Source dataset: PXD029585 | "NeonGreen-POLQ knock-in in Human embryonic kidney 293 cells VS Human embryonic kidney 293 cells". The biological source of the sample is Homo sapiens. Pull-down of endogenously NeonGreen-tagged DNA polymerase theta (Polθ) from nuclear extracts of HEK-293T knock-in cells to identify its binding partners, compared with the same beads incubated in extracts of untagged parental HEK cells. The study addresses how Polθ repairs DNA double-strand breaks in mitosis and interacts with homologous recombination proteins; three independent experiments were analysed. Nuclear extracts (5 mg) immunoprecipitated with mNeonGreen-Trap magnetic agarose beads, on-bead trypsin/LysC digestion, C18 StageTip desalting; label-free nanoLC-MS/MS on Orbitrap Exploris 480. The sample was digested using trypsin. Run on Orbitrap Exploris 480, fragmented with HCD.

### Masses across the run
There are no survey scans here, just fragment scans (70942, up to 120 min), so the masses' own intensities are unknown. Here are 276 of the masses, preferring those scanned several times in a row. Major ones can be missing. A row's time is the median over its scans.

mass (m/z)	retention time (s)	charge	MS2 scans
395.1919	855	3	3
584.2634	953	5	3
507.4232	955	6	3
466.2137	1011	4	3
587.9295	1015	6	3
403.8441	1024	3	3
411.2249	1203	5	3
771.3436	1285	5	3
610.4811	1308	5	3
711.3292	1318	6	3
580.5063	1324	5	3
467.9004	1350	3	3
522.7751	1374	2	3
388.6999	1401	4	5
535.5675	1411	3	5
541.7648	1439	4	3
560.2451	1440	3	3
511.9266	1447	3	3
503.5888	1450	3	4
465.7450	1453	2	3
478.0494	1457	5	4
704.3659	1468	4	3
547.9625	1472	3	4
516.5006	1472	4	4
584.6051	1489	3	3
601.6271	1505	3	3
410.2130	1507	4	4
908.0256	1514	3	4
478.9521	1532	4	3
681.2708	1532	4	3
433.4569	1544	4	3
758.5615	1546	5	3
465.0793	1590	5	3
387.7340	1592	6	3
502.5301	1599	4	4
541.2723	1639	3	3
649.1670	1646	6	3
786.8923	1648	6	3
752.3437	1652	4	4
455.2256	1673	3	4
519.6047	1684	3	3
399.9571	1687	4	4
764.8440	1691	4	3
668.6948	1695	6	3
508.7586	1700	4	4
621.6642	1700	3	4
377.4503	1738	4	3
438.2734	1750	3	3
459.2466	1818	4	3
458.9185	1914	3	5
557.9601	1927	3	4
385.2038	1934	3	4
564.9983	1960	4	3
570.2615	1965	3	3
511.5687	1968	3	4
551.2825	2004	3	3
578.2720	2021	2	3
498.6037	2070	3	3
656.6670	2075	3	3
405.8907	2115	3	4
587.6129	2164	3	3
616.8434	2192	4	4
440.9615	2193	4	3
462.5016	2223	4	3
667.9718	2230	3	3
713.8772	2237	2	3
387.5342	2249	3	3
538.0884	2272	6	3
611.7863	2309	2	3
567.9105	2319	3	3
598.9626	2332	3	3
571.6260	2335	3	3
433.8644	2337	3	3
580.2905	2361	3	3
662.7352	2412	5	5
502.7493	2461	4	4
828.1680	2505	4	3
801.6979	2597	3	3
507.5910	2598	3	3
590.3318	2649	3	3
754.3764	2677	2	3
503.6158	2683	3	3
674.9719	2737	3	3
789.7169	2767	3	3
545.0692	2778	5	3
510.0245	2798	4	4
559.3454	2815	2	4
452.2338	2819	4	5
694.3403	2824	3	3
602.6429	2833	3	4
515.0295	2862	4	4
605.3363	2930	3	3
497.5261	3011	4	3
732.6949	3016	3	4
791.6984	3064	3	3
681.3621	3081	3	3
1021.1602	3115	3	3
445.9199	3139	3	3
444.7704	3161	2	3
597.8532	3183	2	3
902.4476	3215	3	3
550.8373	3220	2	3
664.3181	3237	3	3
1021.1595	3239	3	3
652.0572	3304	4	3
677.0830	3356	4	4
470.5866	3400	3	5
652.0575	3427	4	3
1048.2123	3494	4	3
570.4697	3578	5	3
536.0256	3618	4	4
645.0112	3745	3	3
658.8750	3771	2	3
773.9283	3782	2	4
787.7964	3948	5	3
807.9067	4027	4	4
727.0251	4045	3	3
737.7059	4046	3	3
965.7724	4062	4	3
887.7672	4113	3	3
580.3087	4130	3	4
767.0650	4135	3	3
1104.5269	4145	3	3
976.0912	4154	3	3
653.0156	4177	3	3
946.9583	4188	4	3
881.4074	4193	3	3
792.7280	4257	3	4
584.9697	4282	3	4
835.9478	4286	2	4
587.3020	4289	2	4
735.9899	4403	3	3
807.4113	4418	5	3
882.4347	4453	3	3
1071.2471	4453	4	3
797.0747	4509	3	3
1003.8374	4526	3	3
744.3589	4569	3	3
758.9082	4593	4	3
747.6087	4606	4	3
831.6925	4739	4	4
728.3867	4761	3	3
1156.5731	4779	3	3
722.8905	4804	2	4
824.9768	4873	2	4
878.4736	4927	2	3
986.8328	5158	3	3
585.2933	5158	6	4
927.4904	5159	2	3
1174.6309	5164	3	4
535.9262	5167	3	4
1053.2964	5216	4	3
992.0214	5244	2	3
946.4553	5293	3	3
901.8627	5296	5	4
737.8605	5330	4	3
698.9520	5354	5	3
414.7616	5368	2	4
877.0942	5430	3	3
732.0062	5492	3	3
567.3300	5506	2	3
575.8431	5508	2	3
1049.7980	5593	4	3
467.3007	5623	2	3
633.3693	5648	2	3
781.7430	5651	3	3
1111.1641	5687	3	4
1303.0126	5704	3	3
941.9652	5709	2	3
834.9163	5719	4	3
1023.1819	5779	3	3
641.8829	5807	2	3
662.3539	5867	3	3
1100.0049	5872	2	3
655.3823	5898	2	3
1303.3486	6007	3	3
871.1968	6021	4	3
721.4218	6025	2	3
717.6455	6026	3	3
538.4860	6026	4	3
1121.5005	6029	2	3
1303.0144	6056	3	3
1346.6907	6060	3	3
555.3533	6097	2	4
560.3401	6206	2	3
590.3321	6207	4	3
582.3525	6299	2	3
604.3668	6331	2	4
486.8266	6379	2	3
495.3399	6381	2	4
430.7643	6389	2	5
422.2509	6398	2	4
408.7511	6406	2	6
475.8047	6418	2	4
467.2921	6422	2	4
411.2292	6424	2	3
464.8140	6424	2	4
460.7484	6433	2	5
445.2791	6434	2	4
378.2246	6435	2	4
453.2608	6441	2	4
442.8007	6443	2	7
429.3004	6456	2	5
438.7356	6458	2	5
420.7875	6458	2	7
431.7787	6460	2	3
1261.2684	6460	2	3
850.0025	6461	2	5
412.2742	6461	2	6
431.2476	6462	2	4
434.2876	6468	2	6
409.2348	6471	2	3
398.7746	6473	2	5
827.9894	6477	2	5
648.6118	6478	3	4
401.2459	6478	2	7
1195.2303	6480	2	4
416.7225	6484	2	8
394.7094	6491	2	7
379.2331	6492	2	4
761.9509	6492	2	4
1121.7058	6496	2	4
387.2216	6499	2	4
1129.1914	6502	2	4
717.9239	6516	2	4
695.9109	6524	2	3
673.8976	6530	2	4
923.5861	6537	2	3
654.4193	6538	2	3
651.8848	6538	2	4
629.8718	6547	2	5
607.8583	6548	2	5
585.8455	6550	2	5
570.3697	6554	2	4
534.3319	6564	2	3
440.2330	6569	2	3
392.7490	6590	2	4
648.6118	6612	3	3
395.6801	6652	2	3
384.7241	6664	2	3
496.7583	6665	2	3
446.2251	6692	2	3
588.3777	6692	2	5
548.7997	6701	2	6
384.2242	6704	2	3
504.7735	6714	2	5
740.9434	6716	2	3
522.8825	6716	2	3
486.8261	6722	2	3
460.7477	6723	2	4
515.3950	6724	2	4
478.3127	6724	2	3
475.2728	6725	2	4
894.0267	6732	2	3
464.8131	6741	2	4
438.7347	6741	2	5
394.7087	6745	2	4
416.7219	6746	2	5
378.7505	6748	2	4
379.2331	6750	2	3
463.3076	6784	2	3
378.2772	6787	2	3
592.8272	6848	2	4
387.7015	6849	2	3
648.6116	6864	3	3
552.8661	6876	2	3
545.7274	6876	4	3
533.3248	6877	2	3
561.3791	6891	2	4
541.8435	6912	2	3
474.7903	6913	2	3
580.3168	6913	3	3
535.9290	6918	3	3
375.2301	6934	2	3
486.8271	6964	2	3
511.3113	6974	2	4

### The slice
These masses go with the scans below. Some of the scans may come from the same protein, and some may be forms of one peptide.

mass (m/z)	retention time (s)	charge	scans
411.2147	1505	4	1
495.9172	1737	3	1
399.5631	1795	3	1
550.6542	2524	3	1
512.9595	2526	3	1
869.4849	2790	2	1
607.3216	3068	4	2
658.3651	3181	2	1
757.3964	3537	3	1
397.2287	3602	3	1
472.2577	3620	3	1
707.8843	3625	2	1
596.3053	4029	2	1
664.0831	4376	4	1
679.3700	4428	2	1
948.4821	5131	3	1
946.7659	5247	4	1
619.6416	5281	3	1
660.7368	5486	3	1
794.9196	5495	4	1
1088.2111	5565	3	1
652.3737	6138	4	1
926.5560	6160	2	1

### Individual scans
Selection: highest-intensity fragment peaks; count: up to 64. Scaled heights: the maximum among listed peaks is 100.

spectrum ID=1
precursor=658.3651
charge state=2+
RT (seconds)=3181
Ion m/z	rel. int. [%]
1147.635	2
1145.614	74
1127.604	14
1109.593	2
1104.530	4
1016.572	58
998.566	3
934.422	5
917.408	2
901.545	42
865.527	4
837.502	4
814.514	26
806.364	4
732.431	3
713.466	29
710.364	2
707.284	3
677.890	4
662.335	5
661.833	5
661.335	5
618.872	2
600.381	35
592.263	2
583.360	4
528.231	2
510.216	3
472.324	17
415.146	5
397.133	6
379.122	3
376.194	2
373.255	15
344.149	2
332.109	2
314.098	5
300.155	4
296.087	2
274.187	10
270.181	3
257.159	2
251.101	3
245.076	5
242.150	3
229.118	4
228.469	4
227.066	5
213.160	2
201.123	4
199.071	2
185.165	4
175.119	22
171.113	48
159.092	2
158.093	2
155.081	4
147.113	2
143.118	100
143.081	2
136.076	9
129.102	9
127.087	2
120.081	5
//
Labelled peaks: 175.119: y(1); 274.187: y(2); 373.255: y(3); 472.324: y(4); 600.381: y(5); 713.466: y(6); 814.514: y(7); 901.545: y(8); 1016.572: y(9); 1145.614: y(10); 171.113: b(2); 300.155: b(3); 158.093: y(1)-NH3; 257.159: y(2)-NH3; 583.360: y(5)-NH3; 998.566: y(9)-H2O; 1127.604: y(10)-H2O; 143.118: a(2); 201.123: internal VE-CO; 227.066: internal ED-H2O; 229.118: internal VE; 242.150: internal LQ; 245.076: internal ED; 314.098: internal EDS-H2O; 332.109: internal EDS
Leading candidate: AVEDSTLQVVVR (99%)
From: Kinesin-like protein KIF18B (KIF18B, Q86Y91)
Likely also present: VLGIQVDTDGSGR (2+, m/z 658.84): 213.160: b(2); 270.181: b(3); 376.194: y(4); 592.263: y(6); 806.364: y(8); 934.422: y(9); 1104.530: y(11)

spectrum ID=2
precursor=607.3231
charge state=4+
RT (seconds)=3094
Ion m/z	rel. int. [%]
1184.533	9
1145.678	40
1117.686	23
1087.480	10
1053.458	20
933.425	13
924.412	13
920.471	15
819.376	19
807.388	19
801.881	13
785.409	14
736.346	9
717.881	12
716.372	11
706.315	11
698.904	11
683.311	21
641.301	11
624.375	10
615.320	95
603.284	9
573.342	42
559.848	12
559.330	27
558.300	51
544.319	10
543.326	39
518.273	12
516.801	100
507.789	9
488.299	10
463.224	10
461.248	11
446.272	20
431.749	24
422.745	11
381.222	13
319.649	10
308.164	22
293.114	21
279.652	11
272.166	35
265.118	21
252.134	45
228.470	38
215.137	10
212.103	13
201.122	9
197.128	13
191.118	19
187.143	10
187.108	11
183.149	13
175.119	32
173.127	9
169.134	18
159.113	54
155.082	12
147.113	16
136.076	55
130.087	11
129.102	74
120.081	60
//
Labelled peaks: 175.119: y(1); 518.273: y(5); 615.320: y(6); 308.164: y(6)++; 716.372: y(7); 819.376: y(8); 933.425: y(9); 1087.480: y(11); 1184.533: y(12); 641.301: y(13)++; 624.375: b(6); 381.222: b(7)++; 431.749: b(8)++; 488.299: b(9)++; 516.801: b(10)++; 1145.678: b(11); 573.342: b(11)++; 698.904: b(14)++; 422.745: b(8)-H2O++; 507.789: b(10)-H2O++; 1117.686: a(11); 252.134: internal PPG
Leading candidate: RLSGPLHTLGIPPGPNCTPAQGSR (99%)
From: Kinesin-like protein KIF18B (KIF18B, Q86Y91)

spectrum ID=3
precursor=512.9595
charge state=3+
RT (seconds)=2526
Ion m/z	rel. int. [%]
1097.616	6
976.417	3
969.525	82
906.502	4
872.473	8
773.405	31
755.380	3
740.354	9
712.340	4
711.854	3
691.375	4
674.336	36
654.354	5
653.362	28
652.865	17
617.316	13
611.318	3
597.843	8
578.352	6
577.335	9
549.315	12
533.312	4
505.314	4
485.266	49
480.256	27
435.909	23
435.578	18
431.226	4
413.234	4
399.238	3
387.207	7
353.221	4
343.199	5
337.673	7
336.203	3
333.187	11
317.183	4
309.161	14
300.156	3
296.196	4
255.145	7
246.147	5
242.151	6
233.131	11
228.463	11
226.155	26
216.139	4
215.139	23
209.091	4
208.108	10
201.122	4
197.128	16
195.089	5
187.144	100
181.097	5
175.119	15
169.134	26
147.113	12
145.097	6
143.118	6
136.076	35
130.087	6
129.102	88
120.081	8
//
Labelled peaks: 175.119: y(1); 333.187: y(3); 480.256: y(4); 617.316: y(5); 309.161: y(5)++; 674.336: y(6); 337.673: y(6)++; 773.405: y(7); 387.207: y(7)++; 872.473: y(8); 969.525: y(9); 485.266: y(9)++; 1097.616: y(10); 549.315: y(10)++; 597.843: y(11)++; 215.139: b(2); 343.199: b(3); 300.156: y(5)-H2O++; 652.865: y(12)-H2O++; 653.362: y(12)-NH3++; 197.128: b(2)-H2O; 187.144: a(2); 195.089: internal GH; 226.155: internal PK; 242.151: internal LQ; 296.196: internal PVV; 120.081: imm(F)
Leading candidate: TLQPKPVVGHFSAR (99%)
From: Kinesin-like protein KIF18B (KIF18B, Q86Y91)

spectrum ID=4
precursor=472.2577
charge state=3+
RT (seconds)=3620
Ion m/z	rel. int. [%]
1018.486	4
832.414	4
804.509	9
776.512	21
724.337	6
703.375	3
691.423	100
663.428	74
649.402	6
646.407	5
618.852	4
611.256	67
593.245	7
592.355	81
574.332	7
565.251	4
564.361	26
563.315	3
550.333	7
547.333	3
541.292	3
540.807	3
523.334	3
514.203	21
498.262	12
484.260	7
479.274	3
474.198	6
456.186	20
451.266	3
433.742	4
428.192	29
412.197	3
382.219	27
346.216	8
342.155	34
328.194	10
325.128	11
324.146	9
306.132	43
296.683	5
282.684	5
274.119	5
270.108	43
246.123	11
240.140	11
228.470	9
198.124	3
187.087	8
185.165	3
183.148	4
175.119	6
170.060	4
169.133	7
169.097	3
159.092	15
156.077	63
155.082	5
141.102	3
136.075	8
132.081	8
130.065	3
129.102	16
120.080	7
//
Labelled peaks: 156.077: y(1); 342.155: y(2); 514.203: y(4); 611.256: y(5); 306.132: y(5)++; 724.337: y(6); 382.219: b(4); 479.274: b(5); 240.140: b(5)++; 592.355: b(6); 296.683: b(6)++; 691.423: b(7); 346.216: b(7)++; 804.509: b(8); 324.146: y(2)-H2O; 593.245: y(5)-H2O; 564.361: a(6); 663.428: a(7); 776.512: a(8); 141.102: internal PA-CO; 155.082: internal GP; 169.097: internal PA; 270.108: internal PGD; 456.186: internal PGDW; 159.092: imm(W)
Leading candidate: RPAGPLVLPGDWH (99%)
From: a variant or close relative of Kinesin-like protein KIF18B (KIF18B, Q86Y91)

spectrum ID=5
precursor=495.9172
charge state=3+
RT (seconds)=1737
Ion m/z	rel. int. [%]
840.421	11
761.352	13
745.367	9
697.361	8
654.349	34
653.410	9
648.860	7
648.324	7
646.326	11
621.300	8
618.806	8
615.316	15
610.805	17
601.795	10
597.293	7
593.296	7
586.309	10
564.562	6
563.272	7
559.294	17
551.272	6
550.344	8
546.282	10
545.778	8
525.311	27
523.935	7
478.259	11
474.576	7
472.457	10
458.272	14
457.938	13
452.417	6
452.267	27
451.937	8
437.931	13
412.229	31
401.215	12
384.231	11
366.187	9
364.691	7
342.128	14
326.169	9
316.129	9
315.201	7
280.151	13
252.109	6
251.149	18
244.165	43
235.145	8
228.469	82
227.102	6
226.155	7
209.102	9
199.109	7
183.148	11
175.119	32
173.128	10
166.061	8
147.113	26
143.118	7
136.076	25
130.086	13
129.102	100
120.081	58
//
Labelled peaks: 147.113: y(1); 244.165: y(2); 315.201: y(3); 559.294: y(5); 280.151: y(5)++; 646.326: y(6); 761.352: y(7); 412.229: b(4); 525.311: b(5); 654.349: b(6); 840.421: b(8); 129.102: y(1)-H2O; 130.086: y(1)-NH3; 226.155: y(2)-H2O
Leading candidate: RPSALEADSPM[Oxidation]APK (99%)
From: Kinesin-like protein KIF18B (KIF18B, Q86Y91)

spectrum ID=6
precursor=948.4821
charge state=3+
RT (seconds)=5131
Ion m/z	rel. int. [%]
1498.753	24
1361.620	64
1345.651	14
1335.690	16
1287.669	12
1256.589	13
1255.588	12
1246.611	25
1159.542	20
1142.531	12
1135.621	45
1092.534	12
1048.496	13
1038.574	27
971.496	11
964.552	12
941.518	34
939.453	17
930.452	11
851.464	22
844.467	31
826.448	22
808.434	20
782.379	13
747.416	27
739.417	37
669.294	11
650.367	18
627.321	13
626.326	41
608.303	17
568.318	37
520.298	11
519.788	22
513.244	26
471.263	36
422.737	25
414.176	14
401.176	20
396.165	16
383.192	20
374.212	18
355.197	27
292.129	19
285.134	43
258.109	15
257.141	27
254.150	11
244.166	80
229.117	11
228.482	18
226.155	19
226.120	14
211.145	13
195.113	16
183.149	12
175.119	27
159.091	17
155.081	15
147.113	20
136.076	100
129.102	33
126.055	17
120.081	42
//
Labelled peaks: 147.113: y(1); 244.166: y(2); 851.464: y(7); 964.552: y(8); 1335.690: y(11); 1498.753: y(12); 285.134: b(2); 414.176: b(3); 513.244: b(4); 626.326: b(5); 739.417: b(6); 826.448: b(7); 1246.611: b(10); 129.102: y(1)-H2O; 226.155: y(2)-H2O; 355.197: y(3)-H2O; 396.165: b(3)-H2O; 808.434: b(7)-H2O; 971.496: b(8)-H2O; 257.141: a(2); 229.117: internal EV; 258.109: internal QE; 292.129: internal YQ; 120.081: imm(F); 136.076: imm(Y)
Leading candidate: HFEVLISYQEVYNEQIHDLLEPK (99%)
From: Kinesin-like protein KIF18B (KIF18B, Q86Y91)
Likely also present: DSENKGPAFVNPLIPESPEEEELFR (3+, m/z 948.46): 175.119: y(1); 1048.496: y(8); 1159.542: b(11); 1256.589: b(12); 1361.620: y(11)

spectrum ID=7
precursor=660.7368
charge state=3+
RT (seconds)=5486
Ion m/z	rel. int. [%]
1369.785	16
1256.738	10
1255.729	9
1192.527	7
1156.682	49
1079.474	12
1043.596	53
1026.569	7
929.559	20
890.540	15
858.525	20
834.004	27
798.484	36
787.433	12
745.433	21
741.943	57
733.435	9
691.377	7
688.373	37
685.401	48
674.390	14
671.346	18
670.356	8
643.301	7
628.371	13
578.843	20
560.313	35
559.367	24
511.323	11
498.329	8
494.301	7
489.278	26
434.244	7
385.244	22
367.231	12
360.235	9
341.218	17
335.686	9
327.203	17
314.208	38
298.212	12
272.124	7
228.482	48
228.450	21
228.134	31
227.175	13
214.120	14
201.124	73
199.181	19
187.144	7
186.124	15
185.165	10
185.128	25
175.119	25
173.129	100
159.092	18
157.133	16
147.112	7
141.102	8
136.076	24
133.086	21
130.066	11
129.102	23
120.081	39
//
Labelled peaks: 147.112: y(1); 360.235: y(3); 559.367: y(5); 674.390: y(6); 745.433: y(7); 858.525: y(8); 929.559: y(9); 1043.596: y(10); 1156.682: y(11); 578.843: y(11)++; 628.371: y(12)++; 1369.785: y(13); 685.401: y(13)++; 741.943: y(14)++; 798.484: y(15)++; 834.004: y(16)++; 890.540: y(17)++; 201.124: b(2); 314.208: b(3); 385.244: b(4); 498.329: b(5); 129.102: y(1)-H2O; 1026.569: y(10)-NH3; 733.435: y(14)-NH3++; 367.231: b(4)-H2O; 173.129: a(2); 157.133: internal LA-CO; 185.128: internal LA; 186.124: internal KG; 199.181: internal LL-CO; 214.120: internal NV; 227.175: internal LL; 228.134: internal IN; 298.212: internal LLA; 327.203: internal INV; 341.218: internal LIN
Leading candidate: SLLALINVLNALADAKGRK (99%)
From: Kinesin-like protein KIF18B (KIF18B, Q86Y91)

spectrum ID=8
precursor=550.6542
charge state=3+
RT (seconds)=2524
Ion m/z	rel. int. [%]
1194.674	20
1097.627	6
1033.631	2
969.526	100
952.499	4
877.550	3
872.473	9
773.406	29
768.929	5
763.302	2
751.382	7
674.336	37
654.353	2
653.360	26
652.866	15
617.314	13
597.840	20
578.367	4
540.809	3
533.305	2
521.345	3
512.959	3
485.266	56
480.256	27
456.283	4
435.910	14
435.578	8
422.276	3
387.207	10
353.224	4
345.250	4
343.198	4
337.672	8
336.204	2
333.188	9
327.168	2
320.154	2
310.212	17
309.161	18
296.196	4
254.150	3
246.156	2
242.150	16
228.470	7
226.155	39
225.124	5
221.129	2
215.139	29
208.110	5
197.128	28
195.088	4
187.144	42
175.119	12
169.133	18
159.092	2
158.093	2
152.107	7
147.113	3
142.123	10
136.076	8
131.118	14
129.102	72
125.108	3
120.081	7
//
Compared with scan 3, this peptide measures about 113.08 Da heavier. Recurring here: that scan's y(6)++, y(7), y(7)++, y(8), y(9), y(9)++, y(10) and y(11)++. Shifted by that mass: scan 3's b(3) to 456.283 (b(4) here).
Labelled peaks: 175.119: y(1); 246.156: y(2); 333.188: y(3); 480.256: y(4); 617.314: y(5); 309.161: y(5)++; 674.336: y(6); 337.672: y(6)++; 773.406: y(7); 387.207: y(7)++; 872.473: y(8); 969.526: y(9); 485.266: y(9)++; 1097.627: y(10); 1194.674: y(11); 597.840: y(11)++; 768.929: y(14)++; 512.959: y(14)+++; 215.139: b(2); 456.283: b(4); 877.550: b(8); 1033.631: b(10); 158.093: y(1)-NH3; 952.499: y(9)-NH3; 652.866: y(12)-H2O++; 653.360: y(12)-NH3++; 197.128: b(2)-H2O; 310.212: b(3)-H2O; 187.144: a(2); 195.088: internal GH; 226.155: internal PK; 242.150: internal LQ; 296.196: internal PVV; 343.198: internal TLQ; 422.276: internal PKPV; 521.345: internal PKPVV; 578.367: internal PKPVVG; 120.081: imm(F)
Leading candidate: LTLQPKPVVGHFSAR (99%)
From: Kinesin-like protein KIF18B (KIF18B, Q86Y91)

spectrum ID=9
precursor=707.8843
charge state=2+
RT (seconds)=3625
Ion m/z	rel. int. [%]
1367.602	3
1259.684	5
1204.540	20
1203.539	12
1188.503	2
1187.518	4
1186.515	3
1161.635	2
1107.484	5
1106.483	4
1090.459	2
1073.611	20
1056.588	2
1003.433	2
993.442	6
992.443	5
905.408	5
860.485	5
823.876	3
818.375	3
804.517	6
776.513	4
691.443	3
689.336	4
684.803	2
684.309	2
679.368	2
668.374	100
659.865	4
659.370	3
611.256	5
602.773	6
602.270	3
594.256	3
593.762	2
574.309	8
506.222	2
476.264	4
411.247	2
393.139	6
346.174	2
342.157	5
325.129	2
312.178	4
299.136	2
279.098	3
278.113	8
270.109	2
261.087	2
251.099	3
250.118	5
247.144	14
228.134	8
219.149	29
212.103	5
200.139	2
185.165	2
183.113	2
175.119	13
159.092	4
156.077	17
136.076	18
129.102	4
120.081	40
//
Same neutral mass as scan 4, at another charge and at about the same time. Shared peaks include scan 4's b(8), y(1), y(2) and y(5).
Labelled peaks: 156.077: y(1); 342.157: y(2); 611.256: y(5); 804.517: b(8); 1073.611: b(11); 1259.684: b(12); 1056.588: b(11)-NH3; 776.513: a(8); 159.092: imm(W)
Leading candidate: RPAGPLVLPGDWH (90%)
From: a variant or close relative of Kinesin-like protein KIF18B (KIF18B, Q86Y91)
Likely also present: FVINYDYPNSSEDYVHR (3+, m/z 706.66): 175.119: y(1); 247.144: b(2); 312.178: y(2); 411.247: y(3); 574.309: y(4); 689.336: y(5); 818.375: y(6); 905.408: y(7); 992.443: y(8); 1106.483: y(9); 1203.539: y(10)

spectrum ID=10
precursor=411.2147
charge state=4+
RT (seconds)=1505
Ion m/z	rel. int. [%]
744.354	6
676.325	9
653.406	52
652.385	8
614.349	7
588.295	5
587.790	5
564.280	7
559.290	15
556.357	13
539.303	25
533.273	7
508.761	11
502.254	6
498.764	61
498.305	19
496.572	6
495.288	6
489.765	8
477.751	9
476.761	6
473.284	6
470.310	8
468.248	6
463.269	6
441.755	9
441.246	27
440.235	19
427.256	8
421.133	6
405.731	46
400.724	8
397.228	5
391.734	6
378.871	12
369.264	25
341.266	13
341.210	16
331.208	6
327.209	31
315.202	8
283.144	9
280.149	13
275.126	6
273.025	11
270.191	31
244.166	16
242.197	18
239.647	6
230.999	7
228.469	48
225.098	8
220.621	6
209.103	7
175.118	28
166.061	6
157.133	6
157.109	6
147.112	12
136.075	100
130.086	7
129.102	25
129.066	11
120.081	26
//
Compared with scan 5, this peptide measures about 156.10 Da heavier. The peaks in common include scan 5's y(1), y(2), y(3), y(5) and y(5)++.
Labelled peaks: 147.112: y(1); 244.166: y(2); 315.202: y(3); 559.290: y(5); 280.149: y(5)++; 157.109: b(2)++; 341.210: b(6)++; 405.731: b(7)++; 441.246: b(8)++; 498.764: b(9)++; 129.102: y(1)-H2O; 130.086: y(1)-NH3; 495.288: y(5)-CH4SO; 533.273: b(10)-H2O++
Leading candidate: RRPSALEADSPM[Oxidation]APK (99%)
From: Kinesin-like protein KIF18B (KIF18B, Q86Y91)
Likely also present: RIVEQDTM[Oxidation]PPKGVR (4+, m/z 411.22): 175.118: y(1); 270.191: b(2); 331.208: y(3); 498.305: b(4); 556.357: y(5); 653.406: y(6)

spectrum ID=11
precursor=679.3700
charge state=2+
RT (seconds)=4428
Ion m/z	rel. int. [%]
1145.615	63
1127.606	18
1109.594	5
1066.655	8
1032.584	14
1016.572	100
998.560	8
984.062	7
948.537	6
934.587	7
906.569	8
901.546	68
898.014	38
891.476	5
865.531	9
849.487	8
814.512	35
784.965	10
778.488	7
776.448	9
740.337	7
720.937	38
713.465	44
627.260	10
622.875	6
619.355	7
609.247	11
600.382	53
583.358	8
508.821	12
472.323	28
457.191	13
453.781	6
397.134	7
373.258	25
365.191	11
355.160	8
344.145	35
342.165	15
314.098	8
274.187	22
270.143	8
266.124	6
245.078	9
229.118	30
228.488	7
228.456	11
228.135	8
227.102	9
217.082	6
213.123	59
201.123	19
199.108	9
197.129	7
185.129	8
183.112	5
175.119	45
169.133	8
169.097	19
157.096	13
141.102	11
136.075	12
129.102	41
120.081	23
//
Against scan 1, the neutral mass is about 42.01 Da heavier. Shared peaks include that scan's y(3), y(4), y(5), y(6), y(7), y(8), y(9) and y(10). Moved by the same mass: scan 1's b(2) to 213.123, b(3) to 342.165.
Labelled peaks: 175.119: y(1); 274.187: y(2); 373.258: y(3); 472.323: y(4); 600.382: y(5); 713.465: y(6); 814.512: y(7); 901.546: y(8); 1016.572: y(9); 1145.615: y(10); 213.123: b(2); 342.165: b(3); 457.191: b(4); 583.358: y(5)-NH3; 998.560: y(9)-H2O; 1127.606: y(10)-H2O; 627.260: b(6)-H2O; 185.129: a(2); 201.123: internal VE-CO; 217.082: internal ED-CO; 228.135: internal QV; 229.118: internal VE; 245.078: internal ED; 344.145: internal VED
Leading candidate: [Acetyl]-AVEDSTLQVVVR (99%)
From: Kinesin-like protein KIF18B (KIF18B, Q86Y91)

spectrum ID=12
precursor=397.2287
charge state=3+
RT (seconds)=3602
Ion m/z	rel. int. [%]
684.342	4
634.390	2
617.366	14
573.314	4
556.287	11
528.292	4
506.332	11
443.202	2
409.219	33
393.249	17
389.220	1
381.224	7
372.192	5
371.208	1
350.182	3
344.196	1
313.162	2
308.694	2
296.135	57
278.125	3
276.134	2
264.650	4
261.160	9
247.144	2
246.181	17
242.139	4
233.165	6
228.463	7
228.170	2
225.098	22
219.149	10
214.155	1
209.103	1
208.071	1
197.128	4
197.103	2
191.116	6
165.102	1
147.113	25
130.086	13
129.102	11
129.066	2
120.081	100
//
Labelled peaks: 147.113: y(1); 246.181: y(2); 393.249: y(3); 197.128: y(3)++; 506.332: y(4); 634.390: y(5); 225.098: b(2); 296.135: b(3); 409.219: b(4); 556.287: b(5); 684.342: b(6); 129.102: y(1)-H2O; 130.086: y(1)-NH3; 228.170: y(2)-H2O; 617.366: y(5)-NH3; 278.125: b(3)-H2O; 197.103: a(2); 381.224: a(4); 528.292: a(5); 209.103: internal HA; 219.149: internal FV-CO; 233.165: internal IF-CO; 247.144: internal FV; 261.160: internal IF; 276.134: internal FQ; 389.220: internal IFQ; 120.081: imm(F)
Leading candidate: SHAIFQIFVK (99%)
From: Kinesin-like protein KIF18B (KIF18B, Q86Y91)

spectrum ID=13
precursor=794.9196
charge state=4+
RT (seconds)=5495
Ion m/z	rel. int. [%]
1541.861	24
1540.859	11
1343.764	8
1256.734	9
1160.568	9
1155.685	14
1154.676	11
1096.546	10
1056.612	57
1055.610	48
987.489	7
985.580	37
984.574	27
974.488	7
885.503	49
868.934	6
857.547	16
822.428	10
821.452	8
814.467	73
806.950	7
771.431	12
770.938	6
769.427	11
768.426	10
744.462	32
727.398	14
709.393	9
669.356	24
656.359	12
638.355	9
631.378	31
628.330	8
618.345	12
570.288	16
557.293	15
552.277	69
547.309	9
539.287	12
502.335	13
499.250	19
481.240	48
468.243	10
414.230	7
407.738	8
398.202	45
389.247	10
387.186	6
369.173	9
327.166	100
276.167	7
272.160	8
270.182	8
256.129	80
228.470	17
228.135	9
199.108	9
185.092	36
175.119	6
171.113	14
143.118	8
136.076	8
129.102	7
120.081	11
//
Labelled peaks: 175.119: y(1); 276.167: y(2); 389.247: y(3); 502.335: y(4); 631.378: y(5); 744.462: y(6); 857.547: y(7); 1343.764: y(12); 868.934: b(16)++; 1096.546: b(21)++; 1160.568: b(22)++; 987.489: b(19)-H2O++; 120.081: imm(F)
Leading candidate: EDPDKGVVVQGLSFHQPASAEQLLEILTR (90%)
From: Kinesin-like protein KIF18B (KIF18B, Q86Y91)

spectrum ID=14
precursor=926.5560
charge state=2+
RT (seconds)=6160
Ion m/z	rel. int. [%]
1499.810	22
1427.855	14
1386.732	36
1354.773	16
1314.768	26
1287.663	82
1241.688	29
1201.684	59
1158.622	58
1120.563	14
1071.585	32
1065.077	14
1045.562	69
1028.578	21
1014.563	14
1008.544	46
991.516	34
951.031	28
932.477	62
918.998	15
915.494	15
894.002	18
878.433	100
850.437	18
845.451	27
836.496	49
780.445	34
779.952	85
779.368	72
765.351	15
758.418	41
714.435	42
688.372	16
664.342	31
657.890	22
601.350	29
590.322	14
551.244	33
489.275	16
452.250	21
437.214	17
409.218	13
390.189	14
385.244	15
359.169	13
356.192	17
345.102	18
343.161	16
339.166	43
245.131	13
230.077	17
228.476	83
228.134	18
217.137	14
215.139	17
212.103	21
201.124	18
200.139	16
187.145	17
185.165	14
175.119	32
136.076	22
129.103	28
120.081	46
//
Compared with scan 7, this peptide measures about 128.09 Da lighter. Recurring here: scan 7's b(2) and b(4). Moved by the same mass: that scan's y(10) to 915.494 (y(9) here), y(11) to 1028.578 (y(10) here), y(13) to 1241.688 (y(12) here).
Labelled peaks: 175.119: y(1); 915.494: y(9); 1028.578: y(10); 1241.688: y(12); 1354.773: y(13); 201.124: b(2); 385.244: b(4)
Leading candidate: SLLALINVLNALADAKGR (90%)
From: Kinesin-like protein KIF18B (KIF18B, Q86Y91)

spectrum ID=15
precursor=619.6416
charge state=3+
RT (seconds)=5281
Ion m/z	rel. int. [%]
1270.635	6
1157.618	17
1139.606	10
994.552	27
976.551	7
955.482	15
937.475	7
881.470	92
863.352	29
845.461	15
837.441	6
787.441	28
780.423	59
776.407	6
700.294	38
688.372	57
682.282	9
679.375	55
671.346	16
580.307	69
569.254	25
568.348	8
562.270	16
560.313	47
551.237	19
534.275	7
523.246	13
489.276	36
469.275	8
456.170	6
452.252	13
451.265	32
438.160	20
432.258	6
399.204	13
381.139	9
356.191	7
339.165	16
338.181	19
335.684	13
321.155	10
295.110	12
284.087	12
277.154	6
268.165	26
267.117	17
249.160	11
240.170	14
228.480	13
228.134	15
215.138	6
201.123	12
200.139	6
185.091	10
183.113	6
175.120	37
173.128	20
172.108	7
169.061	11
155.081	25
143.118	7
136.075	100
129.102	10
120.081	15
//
Labelled peaks: 175.120: y(1); 338.181: y(2); 451.265: y(3); 580.307: y(4); 679.375: y(5); 780.423: y(6); 881.470: y(7); 994.552: y(8); 1157.618: y(9); 456.170: b(5); 569.254: b(6); 700.294: b(7); 863.352: b(8); 321.155: y(2)-NH3; 976.551: y(8)-H2O; 1139.606: y(9)-H2O; 1270.635: y(10)-H2O; 169.061: b(2)-H2O; 284.087: b(3)-H2O; 381.139: b(4)-H2O; 438.160: b(5)-H2O; 682.282: b(7)-H2O; 155.081: internal PG; 173.128: internal TV-CO; 183.113: internal TV-H2O; 201.123: internal TV; 215.138: internal LT; 249.160: internal YL-CO; 267.117: internal MY-CO; 268.165: internal PGI; 277.154: internal YL; 295.110: internal MY; 399.204: internal PGIM; 562.270: internal PGIMY; 136.075: imm(Y)
Leading candidate: EGDPGIMYLTTVELYR (99%)
From: Kinesin-like protein KIF18B (KIF18B, Q86Y91)

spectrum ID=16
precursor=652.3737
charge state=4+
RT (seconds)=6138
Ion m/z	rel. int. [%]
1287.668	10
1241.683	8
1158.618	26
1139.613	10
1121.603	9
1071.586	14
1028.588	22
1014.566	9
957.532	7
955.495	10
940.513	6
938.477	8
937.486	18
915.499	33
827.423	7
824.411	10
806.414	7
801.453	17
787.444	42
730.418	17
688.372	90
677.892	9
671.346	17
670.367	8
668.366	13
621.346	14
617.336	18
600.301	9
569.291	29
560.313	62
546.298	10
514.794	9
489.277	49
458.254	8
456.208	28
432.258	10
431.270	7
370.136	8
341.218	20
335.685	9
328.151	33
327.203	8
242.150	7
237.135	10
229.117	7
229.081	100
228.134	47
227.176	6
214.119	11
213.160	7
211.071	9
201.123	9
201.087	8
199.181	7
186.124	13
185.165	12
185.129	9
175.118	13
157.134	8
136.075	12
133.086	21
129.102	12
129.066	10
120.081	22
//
Compared with scan 14, the neutral mass is about 754.37 Da heavier. Recurring here: that scan's y(1), y(9), y(10) and y(12). Moved by the same mass: scan 14's b(2) to 955.495 (b(9) here), b(4) to 1139.613 (b(11) here).
Labelled peaks: 175.118: y(1); 431.270: y(4); 546.298: y(5); 617.336: y(6); 730.418: y(7); 801.453: y(8); 915.499: y(9); 458.254: y(9)++; 1028.588: y(10); 514.794: y(10)++; 1241.683: y(12); 621.346: y(12)++; 677.892: y(13)++; 955.495: b(9); 1139.613: b(11); 600.301: y(6)-NH3; 937.486: b(9)-H2O; 938.477: b(9)-NH3; 1121.603: b(11)-H2O; 327.203: internal INV; 341.218: internal LIN
Leading candidate: EGANINRSLLALINVLNALADAKGR (99%)
From: Kinesin-like protein KIF18B (KIF18B, Q86Y91)

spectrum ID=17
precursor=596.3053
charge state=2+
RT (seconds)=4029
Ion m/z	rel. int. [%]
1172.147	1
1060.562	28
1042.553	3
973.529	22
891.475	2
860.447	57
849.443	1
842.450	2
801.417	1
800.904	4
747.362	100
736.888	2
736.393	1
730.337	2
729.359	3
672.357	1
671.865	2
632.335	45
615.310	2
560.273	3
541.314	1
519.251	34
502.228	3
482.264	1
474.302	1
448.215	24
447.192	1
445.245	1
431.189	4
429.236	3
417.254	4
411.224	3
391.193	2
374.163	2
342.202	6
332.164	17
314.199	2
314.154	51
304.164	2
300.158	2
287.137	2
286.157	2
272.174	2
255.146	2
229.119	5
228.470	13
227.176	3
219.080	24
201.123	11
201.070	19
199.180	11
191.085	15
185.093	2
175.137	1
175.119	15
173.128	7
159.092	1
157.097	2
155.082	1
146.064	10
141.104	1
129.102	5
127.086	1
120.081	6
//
Labelled peaks: 175.119: y(1); 304.164: y(2); 391.193: y(3); 448.215: y(4); 519.251: y(5); 632.335: y(6); 747.362: y(7); 860.447: y(8); 973.529: y(9); 1060.562: y(10); 219.080: b(2); 332.164: b(3); 445.245: b(4); 560.273: b(5); 801.417: b(8); 287.137: y(2)-NH3; 374.163: y(3)-NH3; 431.189: y(4)-NH3; 502.228: y(5)-NH3; 615.310: y(6)-NH3; 729.359: y(7)-H2O; 730.337: y(7)-NH3; 1042.553: y(10)-H2O; 201.070: b(2)-H2O; 314.154: b(3)-H2O; 191.085: a(2); 417.254: a(4); 173.128: internal SL-CO; 199.180: internal LI-CO; 201.123: internal SL; 227.176: internal LI; 229.119: internal ID; 300.158: internal DLA; 342.202: internal LID; 429.236: internal SLID
Leading candidate: MSLIDLAGSER (99%)
From: Kinesin-like protein KIF18B (KIF18B, Q86Y91) (or a close relative)

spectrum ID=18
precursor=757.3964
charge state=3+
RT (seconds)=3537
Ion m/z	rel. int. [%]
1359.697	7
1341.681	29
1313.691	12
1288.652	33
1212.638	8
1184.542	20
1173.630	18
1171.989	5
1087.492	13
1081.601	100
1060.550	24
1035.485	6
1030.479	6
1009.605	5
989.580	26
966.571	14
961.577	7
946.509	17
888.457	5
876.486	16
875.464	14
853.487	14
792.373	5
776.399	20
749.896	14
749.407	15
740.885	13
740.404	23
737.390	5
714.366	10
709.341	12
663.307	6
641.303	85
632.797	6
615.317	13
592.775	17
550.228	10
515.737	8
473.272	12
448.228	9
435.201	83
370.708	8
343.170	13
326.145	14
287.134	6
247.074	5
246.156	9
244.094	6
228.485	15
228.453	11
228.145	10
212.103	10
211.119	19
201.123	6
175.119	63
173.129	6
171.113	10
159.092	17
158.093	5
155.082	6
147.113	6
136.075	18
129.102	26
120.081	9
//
Relative to scan 2, this peptide measures about 156.10 Da lighter. Recurring here: scan 2's y(1), y(6), y(11), y(12) and y(13)++. Shifted by that mass: scan 2's b(11) to 989.580 (b(10) here).
Labelled peaks: 175.119: y(1); 615.317: y(6); 1030.479: y(10); 515.737: y(10)++; 1087.492: y(11); 1184.542: y(12); 592.775: y(12)++; 641.303: y(13)++; 201.123: b(2); 876.486: b(9); 989.580: b(10); 158.093: y(1)-NH3; 632.797: y(13)-NH3++; 173.129: a(2); 961.577: a(10)
Leading candidate: LSGPLHTLGIPPGPNCTPAQGSR (90%)
From: Kinesin-like protein KIF18B (KIF18B, Q86Y91)

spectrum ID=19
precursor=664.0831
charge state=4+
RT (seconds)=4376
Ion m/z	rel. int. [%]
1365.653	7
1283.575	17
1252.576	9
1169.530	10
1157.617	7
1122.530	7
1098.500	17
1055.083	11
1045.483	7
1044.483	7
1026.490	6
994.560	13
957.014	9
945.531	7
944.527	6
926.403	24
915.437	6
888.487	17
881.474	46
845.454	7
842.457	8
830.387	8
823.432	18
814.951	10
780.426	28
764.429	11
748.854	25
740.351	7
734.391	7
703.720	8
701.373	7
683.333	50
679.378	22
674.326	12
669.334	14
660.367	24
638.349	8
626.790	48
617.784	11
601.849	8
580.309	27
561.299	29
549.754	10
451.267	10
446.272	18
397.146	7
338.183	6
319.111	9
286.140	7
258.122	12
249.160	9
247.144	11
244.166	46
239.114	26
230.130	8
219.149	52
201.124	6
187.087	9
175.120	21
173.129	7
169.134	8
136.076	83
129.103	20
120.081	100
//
Relative to scan 15, the neutral mass is about 796.40 Da heavier. Recurring here: scan 15's y(2), y(3), y(4), y(5), y(6), y(7), y(8) and y(9). Shifted by that mass: that scan's b(5) to 1252.576 (b(12) here), b(6) to 1365.653 (b(13) here).
Labelled peaks: 175.120: y(1); 338.183: y(2); 451.267: y(3); 580.309: y(4); 679.378: y(5); 780.426: y(6); 881.474: y(7); 994.560: y(8); 1157.617: y(9); 701.373: y(11)++; 239.114: b(2); 1098.500: b(10); 549.754: b(10)++; 1252.576: b(12); 626.790: b(12)++; 1365.653: b(13); 683.333: b(13)++; 748.854: b(14)++; 830.387: b(15)++; 617.784: b(12)-H2O++; 674.326: b(13)-H2O++; 173.129: internal TV-CO; 201.124: internal TV; 136.076: imm(Y)
Leading candidate: THTMLGREGDPGIMYLTTVELYR (99%)
From: Kinesin-like protein KIF18B (KIF18B, Q86Y91)

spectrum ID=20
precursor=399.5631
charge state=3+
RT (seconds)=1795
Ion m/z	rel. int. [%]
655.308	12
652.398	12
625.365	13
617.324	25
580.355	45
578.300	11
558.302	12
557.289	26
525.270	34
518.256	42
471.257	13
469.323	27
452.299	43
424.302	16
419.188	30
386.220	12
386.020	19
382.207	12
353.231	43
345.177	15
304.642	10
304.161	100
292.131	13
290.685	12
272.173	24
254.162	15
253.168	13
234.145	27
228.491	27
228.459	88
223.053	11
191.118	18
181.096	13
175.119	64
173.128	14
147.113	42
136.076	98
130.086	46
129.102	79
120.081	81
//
Labelled peaks: 175.119: y(1); 304.161: y(2); 419.188: y(3); 518.256: y(4); 617.324: y(5); 254.162: b(2); 353.231: b(3); 452.299: b(4); 580.355: b(5); 290.685: b(5)++; 424.302: a(4)
Leading candidate: RPVVQVVDER (99%)
From: Kinesin-like protein KIF18B (KIF18B, Q86Y91)

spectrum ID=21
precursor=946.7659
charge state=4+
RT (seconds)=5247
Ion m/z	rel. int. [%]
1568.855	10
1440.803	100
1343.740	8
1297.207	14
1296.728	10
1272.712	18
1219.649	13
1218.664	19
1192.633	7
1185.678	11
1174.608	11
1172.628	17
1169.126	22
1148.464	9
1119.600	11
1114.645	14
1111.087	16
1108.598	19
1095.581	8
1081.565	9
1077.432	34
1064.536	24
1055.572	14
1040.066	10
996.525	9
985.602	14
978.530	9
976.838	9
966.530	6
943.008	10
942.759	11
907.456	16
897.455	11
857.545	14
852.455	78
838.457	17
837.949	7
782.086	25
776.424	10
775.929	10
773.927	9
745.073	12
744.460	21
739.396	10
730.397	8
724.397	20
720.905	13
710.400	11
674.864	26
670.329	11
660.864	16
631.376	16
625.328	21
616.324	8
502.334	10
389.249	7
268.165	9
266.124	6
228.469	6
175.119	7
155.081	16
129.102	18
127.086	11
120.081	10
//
Against scan 13, the neutral mass is about 607.39 Da heavier. The peaks in common include scan 13's y(1), y(3), y(4), y(5), y(6), y(7) and y(12). Moved by the same mass, divided by the ion's charge: that scan's b(16)++ to 1172.628 (b(22)++ here).
Labelled peaks: 175.119: y(1); 389.249: y(3); 502.334: y(4); 631.376: y(5); 744.460: y(6); 857.545: y(7); 985.602: y(8); 1114.645: y(9); 1185.678: y(10); 1272.712: y(11); 1343.740: y(12); 1440.803: y(13); 720.905: y(13)++; 1568.855: y(14); 1055.572: y(19)++; 1119.600: y(20)++; 1169.126: y(21)++; 1218.664: y(22)++; 155.081: b(2); 268.165: b(3); 852.455: b(8); 1064.536: b(10); 1192.633: b(11); 625.328: b(12)++; 674.864: b(13)++; 724.397: b(14)++; 773.927: b(15)++; 966.530: b(19)++; 1040.066: b(20)++; 1108.598: b(21)++; 739.396: b(21)+++; 1172.628: b(22)++; 782.086: b(22)+++; 775.929: y(14)-H2O++; 776.424: y(14)-NH3++; 1111.087: y(20)-NH3++; 1174.608: b(11)-H2O; 616.324: b(12)-H2O++; 127.086: a(2); 266.124: internal HQ; 120.081: imm(F)
Leading candidate: GPLAIREDPDKGVVVQGLSFHQPASAEQLLEILTR (99%)
From: Kinesin-like protein KIF18B (KIF18B, Q86Y91)

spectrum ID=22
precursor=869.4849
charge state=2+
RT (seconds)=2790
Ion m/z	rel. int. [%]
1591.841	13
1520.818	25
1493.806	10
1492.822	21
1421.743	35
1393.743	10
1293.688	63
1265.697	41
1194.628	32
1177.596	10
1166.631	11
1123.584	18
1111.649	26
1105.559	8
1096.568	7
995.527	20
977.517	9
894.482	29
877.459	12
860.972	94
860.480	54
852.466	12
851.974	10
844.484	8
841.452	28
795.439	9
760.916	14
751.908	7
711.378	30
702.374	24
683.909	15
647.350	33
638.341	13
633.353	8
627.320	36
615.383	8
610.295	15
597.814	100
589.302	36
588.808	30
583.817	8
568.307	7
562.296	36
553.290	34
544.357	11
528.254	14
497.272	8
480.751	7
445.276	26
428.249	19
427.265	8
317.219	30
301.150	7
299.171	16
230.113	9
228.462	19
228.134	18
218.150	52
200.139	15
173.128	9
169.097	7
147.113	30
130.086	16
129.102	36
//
Labelled peaks: 147.113: y(1); 218.150: y(2); 317.219: y(3); 445.276: y(4); 615.383: y(6); 844.484: y(8); 1111.649: y(11); 683.909: y(13)++; 528.254: b(4); 627.320: b(5); 894.482: b(8); 995.527: b(9); 1123.584: b(10); 562.296: b(10)++; 1194.628: b(11); 597.814: b(11)++; 1293.688: b(12); 647.350: b(12)++; 1421.743: b(13); 711.378: b(13)++; 1520.818: b(14); 760.916: b(14)++; 1591.841: b(15); 129.102: y(1)-H2O; 130.086: y(1)-NH3; 200.139: y(2)-H2O; 427.265: y(4)-H2O; 428.249: y(4)-NH3; 610.295: b(5)-NH3; 877.459: b(8)-NH3; 977.517: b(9)-H2O; 553.290: b(10)-H2O++; 1177.596: b(11)-NH3; 588.808: b(11)-H2O++; 589.302: b(11)-NH3++; 638.341: b(12)-H2O++; 702.374: b(13)-H2O++; 751.908: b(14)-H2O++; 1166.631: a(11); 1265.697: a(12); 1492.822: a(14); 860.480: precursor-H2O++; 860.972: precursor-NH3++; 228.134: internal VQ; 230.113: internal TQ; 299.171: internal QAV; 301.150: internal TQA; 497.272: internal PGLTQ; 568.307: internal PGLTQA
Leading candidate: QQDRVPGLTQAVQVAK (99%)
From: Kinesin-like protein KIF18B (KIF18B, Q86Y91)

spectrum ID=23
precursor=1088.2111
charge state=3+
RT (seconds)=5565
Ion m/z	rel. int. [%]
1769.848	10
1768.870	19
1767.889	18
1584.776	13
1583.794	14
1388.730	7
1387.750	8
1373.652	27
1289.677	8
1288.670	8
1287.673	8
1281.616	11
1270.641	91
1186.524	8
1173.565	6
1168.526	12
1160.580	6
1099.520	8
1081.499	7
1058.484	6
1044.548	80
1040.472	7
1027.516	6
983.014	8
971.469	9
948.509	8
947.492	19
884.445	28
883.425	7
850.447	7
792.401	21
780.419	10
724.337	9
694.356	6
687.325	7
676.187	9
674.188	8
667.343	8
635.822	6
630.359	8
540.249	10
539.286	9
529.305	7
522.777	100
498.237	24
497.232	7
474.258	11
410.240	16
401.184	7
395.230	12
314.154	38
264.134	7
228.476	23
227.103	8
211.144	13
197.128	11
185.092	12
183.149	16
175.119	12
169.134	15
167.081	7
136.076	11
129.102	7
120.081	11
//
Labelled peaks: 175.119: y(1); 529.305: y(5); 630.359: y(6); 850.447: y(8); 947.492: y(9); 474.258: y(9)++; 1044.548: y(10); 522.777: y(10)++; 1270.641: y(12); 635.822: y(12)++; 1373.652: y(13); 687.325: y(13)++; 1583.794: y(15); 792.401: y(15)++; 1767.889: y(17); 884.445: y(17)++; 410.240: b(5); 667.343: b(7); 780.419: b(8); 883.425: b(9); 1099.520: b(11); 1186.524: b(12); 1027.516: y(10)-NH3; 1081.499: b(11)-H2O; 1168.526: b(12)-H2O; 1281.616: b(13)-H2O; 167.081: internal PS-H2O; 169.134: internal PV-CO; 183.149: internal PL-CO; 185.092: internal PS; 197.128: internal PV; 211.144: internal PL; 227.103: internal PE; 314.154: internal PLC; 395.230: internal PSPL; 401.184: internal SPLC; 498.237: internal PSPLC; 539.286: internal PLAQE; 540.249: internal PLCPE; 136.076: imm(Y)
Leading candidate: GAPLAQELCSESIPVPSPLCPEPPGYTGPVTR (99%)
From: Kinesin-like protein KIF18B (KIF18B, Q86Y91)

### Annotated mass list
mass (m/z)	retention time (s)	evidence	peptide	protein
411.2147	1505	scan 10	RRPSALEADSPM[Oxidation]APK	KIF18B
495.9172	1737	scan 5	RPSALEADSPM[Oxidation]APK	KIF18B
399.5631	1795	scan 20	RPVVQVVDER	KIF18B
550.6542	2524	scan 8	LTLQPKPVVGHFSAR	KIF18B
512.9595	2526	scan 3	TLQPKPVVGHFSAR	KIF18B
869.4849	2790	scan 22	QQDRVPGLTQAVQVAK	KIF18B
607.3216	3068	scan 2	RLSGPLHTLGIPPGPNCTPAQGSR	KIF18B
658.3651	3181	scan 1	AVEDSTLQVVVR	KIF18B
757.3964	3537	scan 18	LSGPLHTLGIPPGPNCTPAQGSR	KIF18B
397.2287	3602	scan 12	SHAIFQIFVK	KIF18B
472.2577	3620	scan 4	RPAGPLVLPGDWH	a variant or close relative of KIF18B
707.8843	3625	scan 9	RPAGPLVLPGDWH	a variant or close relative of KIF18B
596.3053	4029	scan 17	MSLIDLAGSER	KIF18B (or a close relative)
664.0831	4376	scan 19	THTMLGREGDPGIMYLTTVELYR	KIF18B
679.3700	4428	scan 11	[Acetyl]-AVEDSTLQVVVR	KIF18B
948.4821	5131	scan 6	HFEVLISYQEVYNEQIHDLLEPK	KIF18B
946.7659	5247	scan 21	GPLAIREDPDKGVVVQGLSFHQPASAEQLLEILTR	KIF18B
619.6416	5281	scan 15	EGDPGIMYLTTVELYR	KIF18B
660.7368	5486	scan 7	SLLALINVLNALADAKGRK	KIF18B
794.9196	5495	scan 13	EDPDKGVVVQGLSFHQPASAEQLLEILTR	KIF18B
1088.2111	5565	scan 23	GAPLAQELCSESIPVPSPLCPEPPGYTGPVTR	KIF18B
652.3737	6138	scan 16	EGANINRSLLALINVLNALADAKGR	KIF18B
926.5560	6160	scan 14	SLLALINVLNALADAKGR	KIF18B

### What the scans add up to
- Scans 1, 2, 3, 4, 5, 6, 7, 8, 9, 10, 11, 12, 13, 14, 15, 16, 17, 18, 19, 20, 21, 22 and 23: 21 peptides of Kinesin-like protein KIF18B (KIF18B, Q86Y91) or of its close relatives.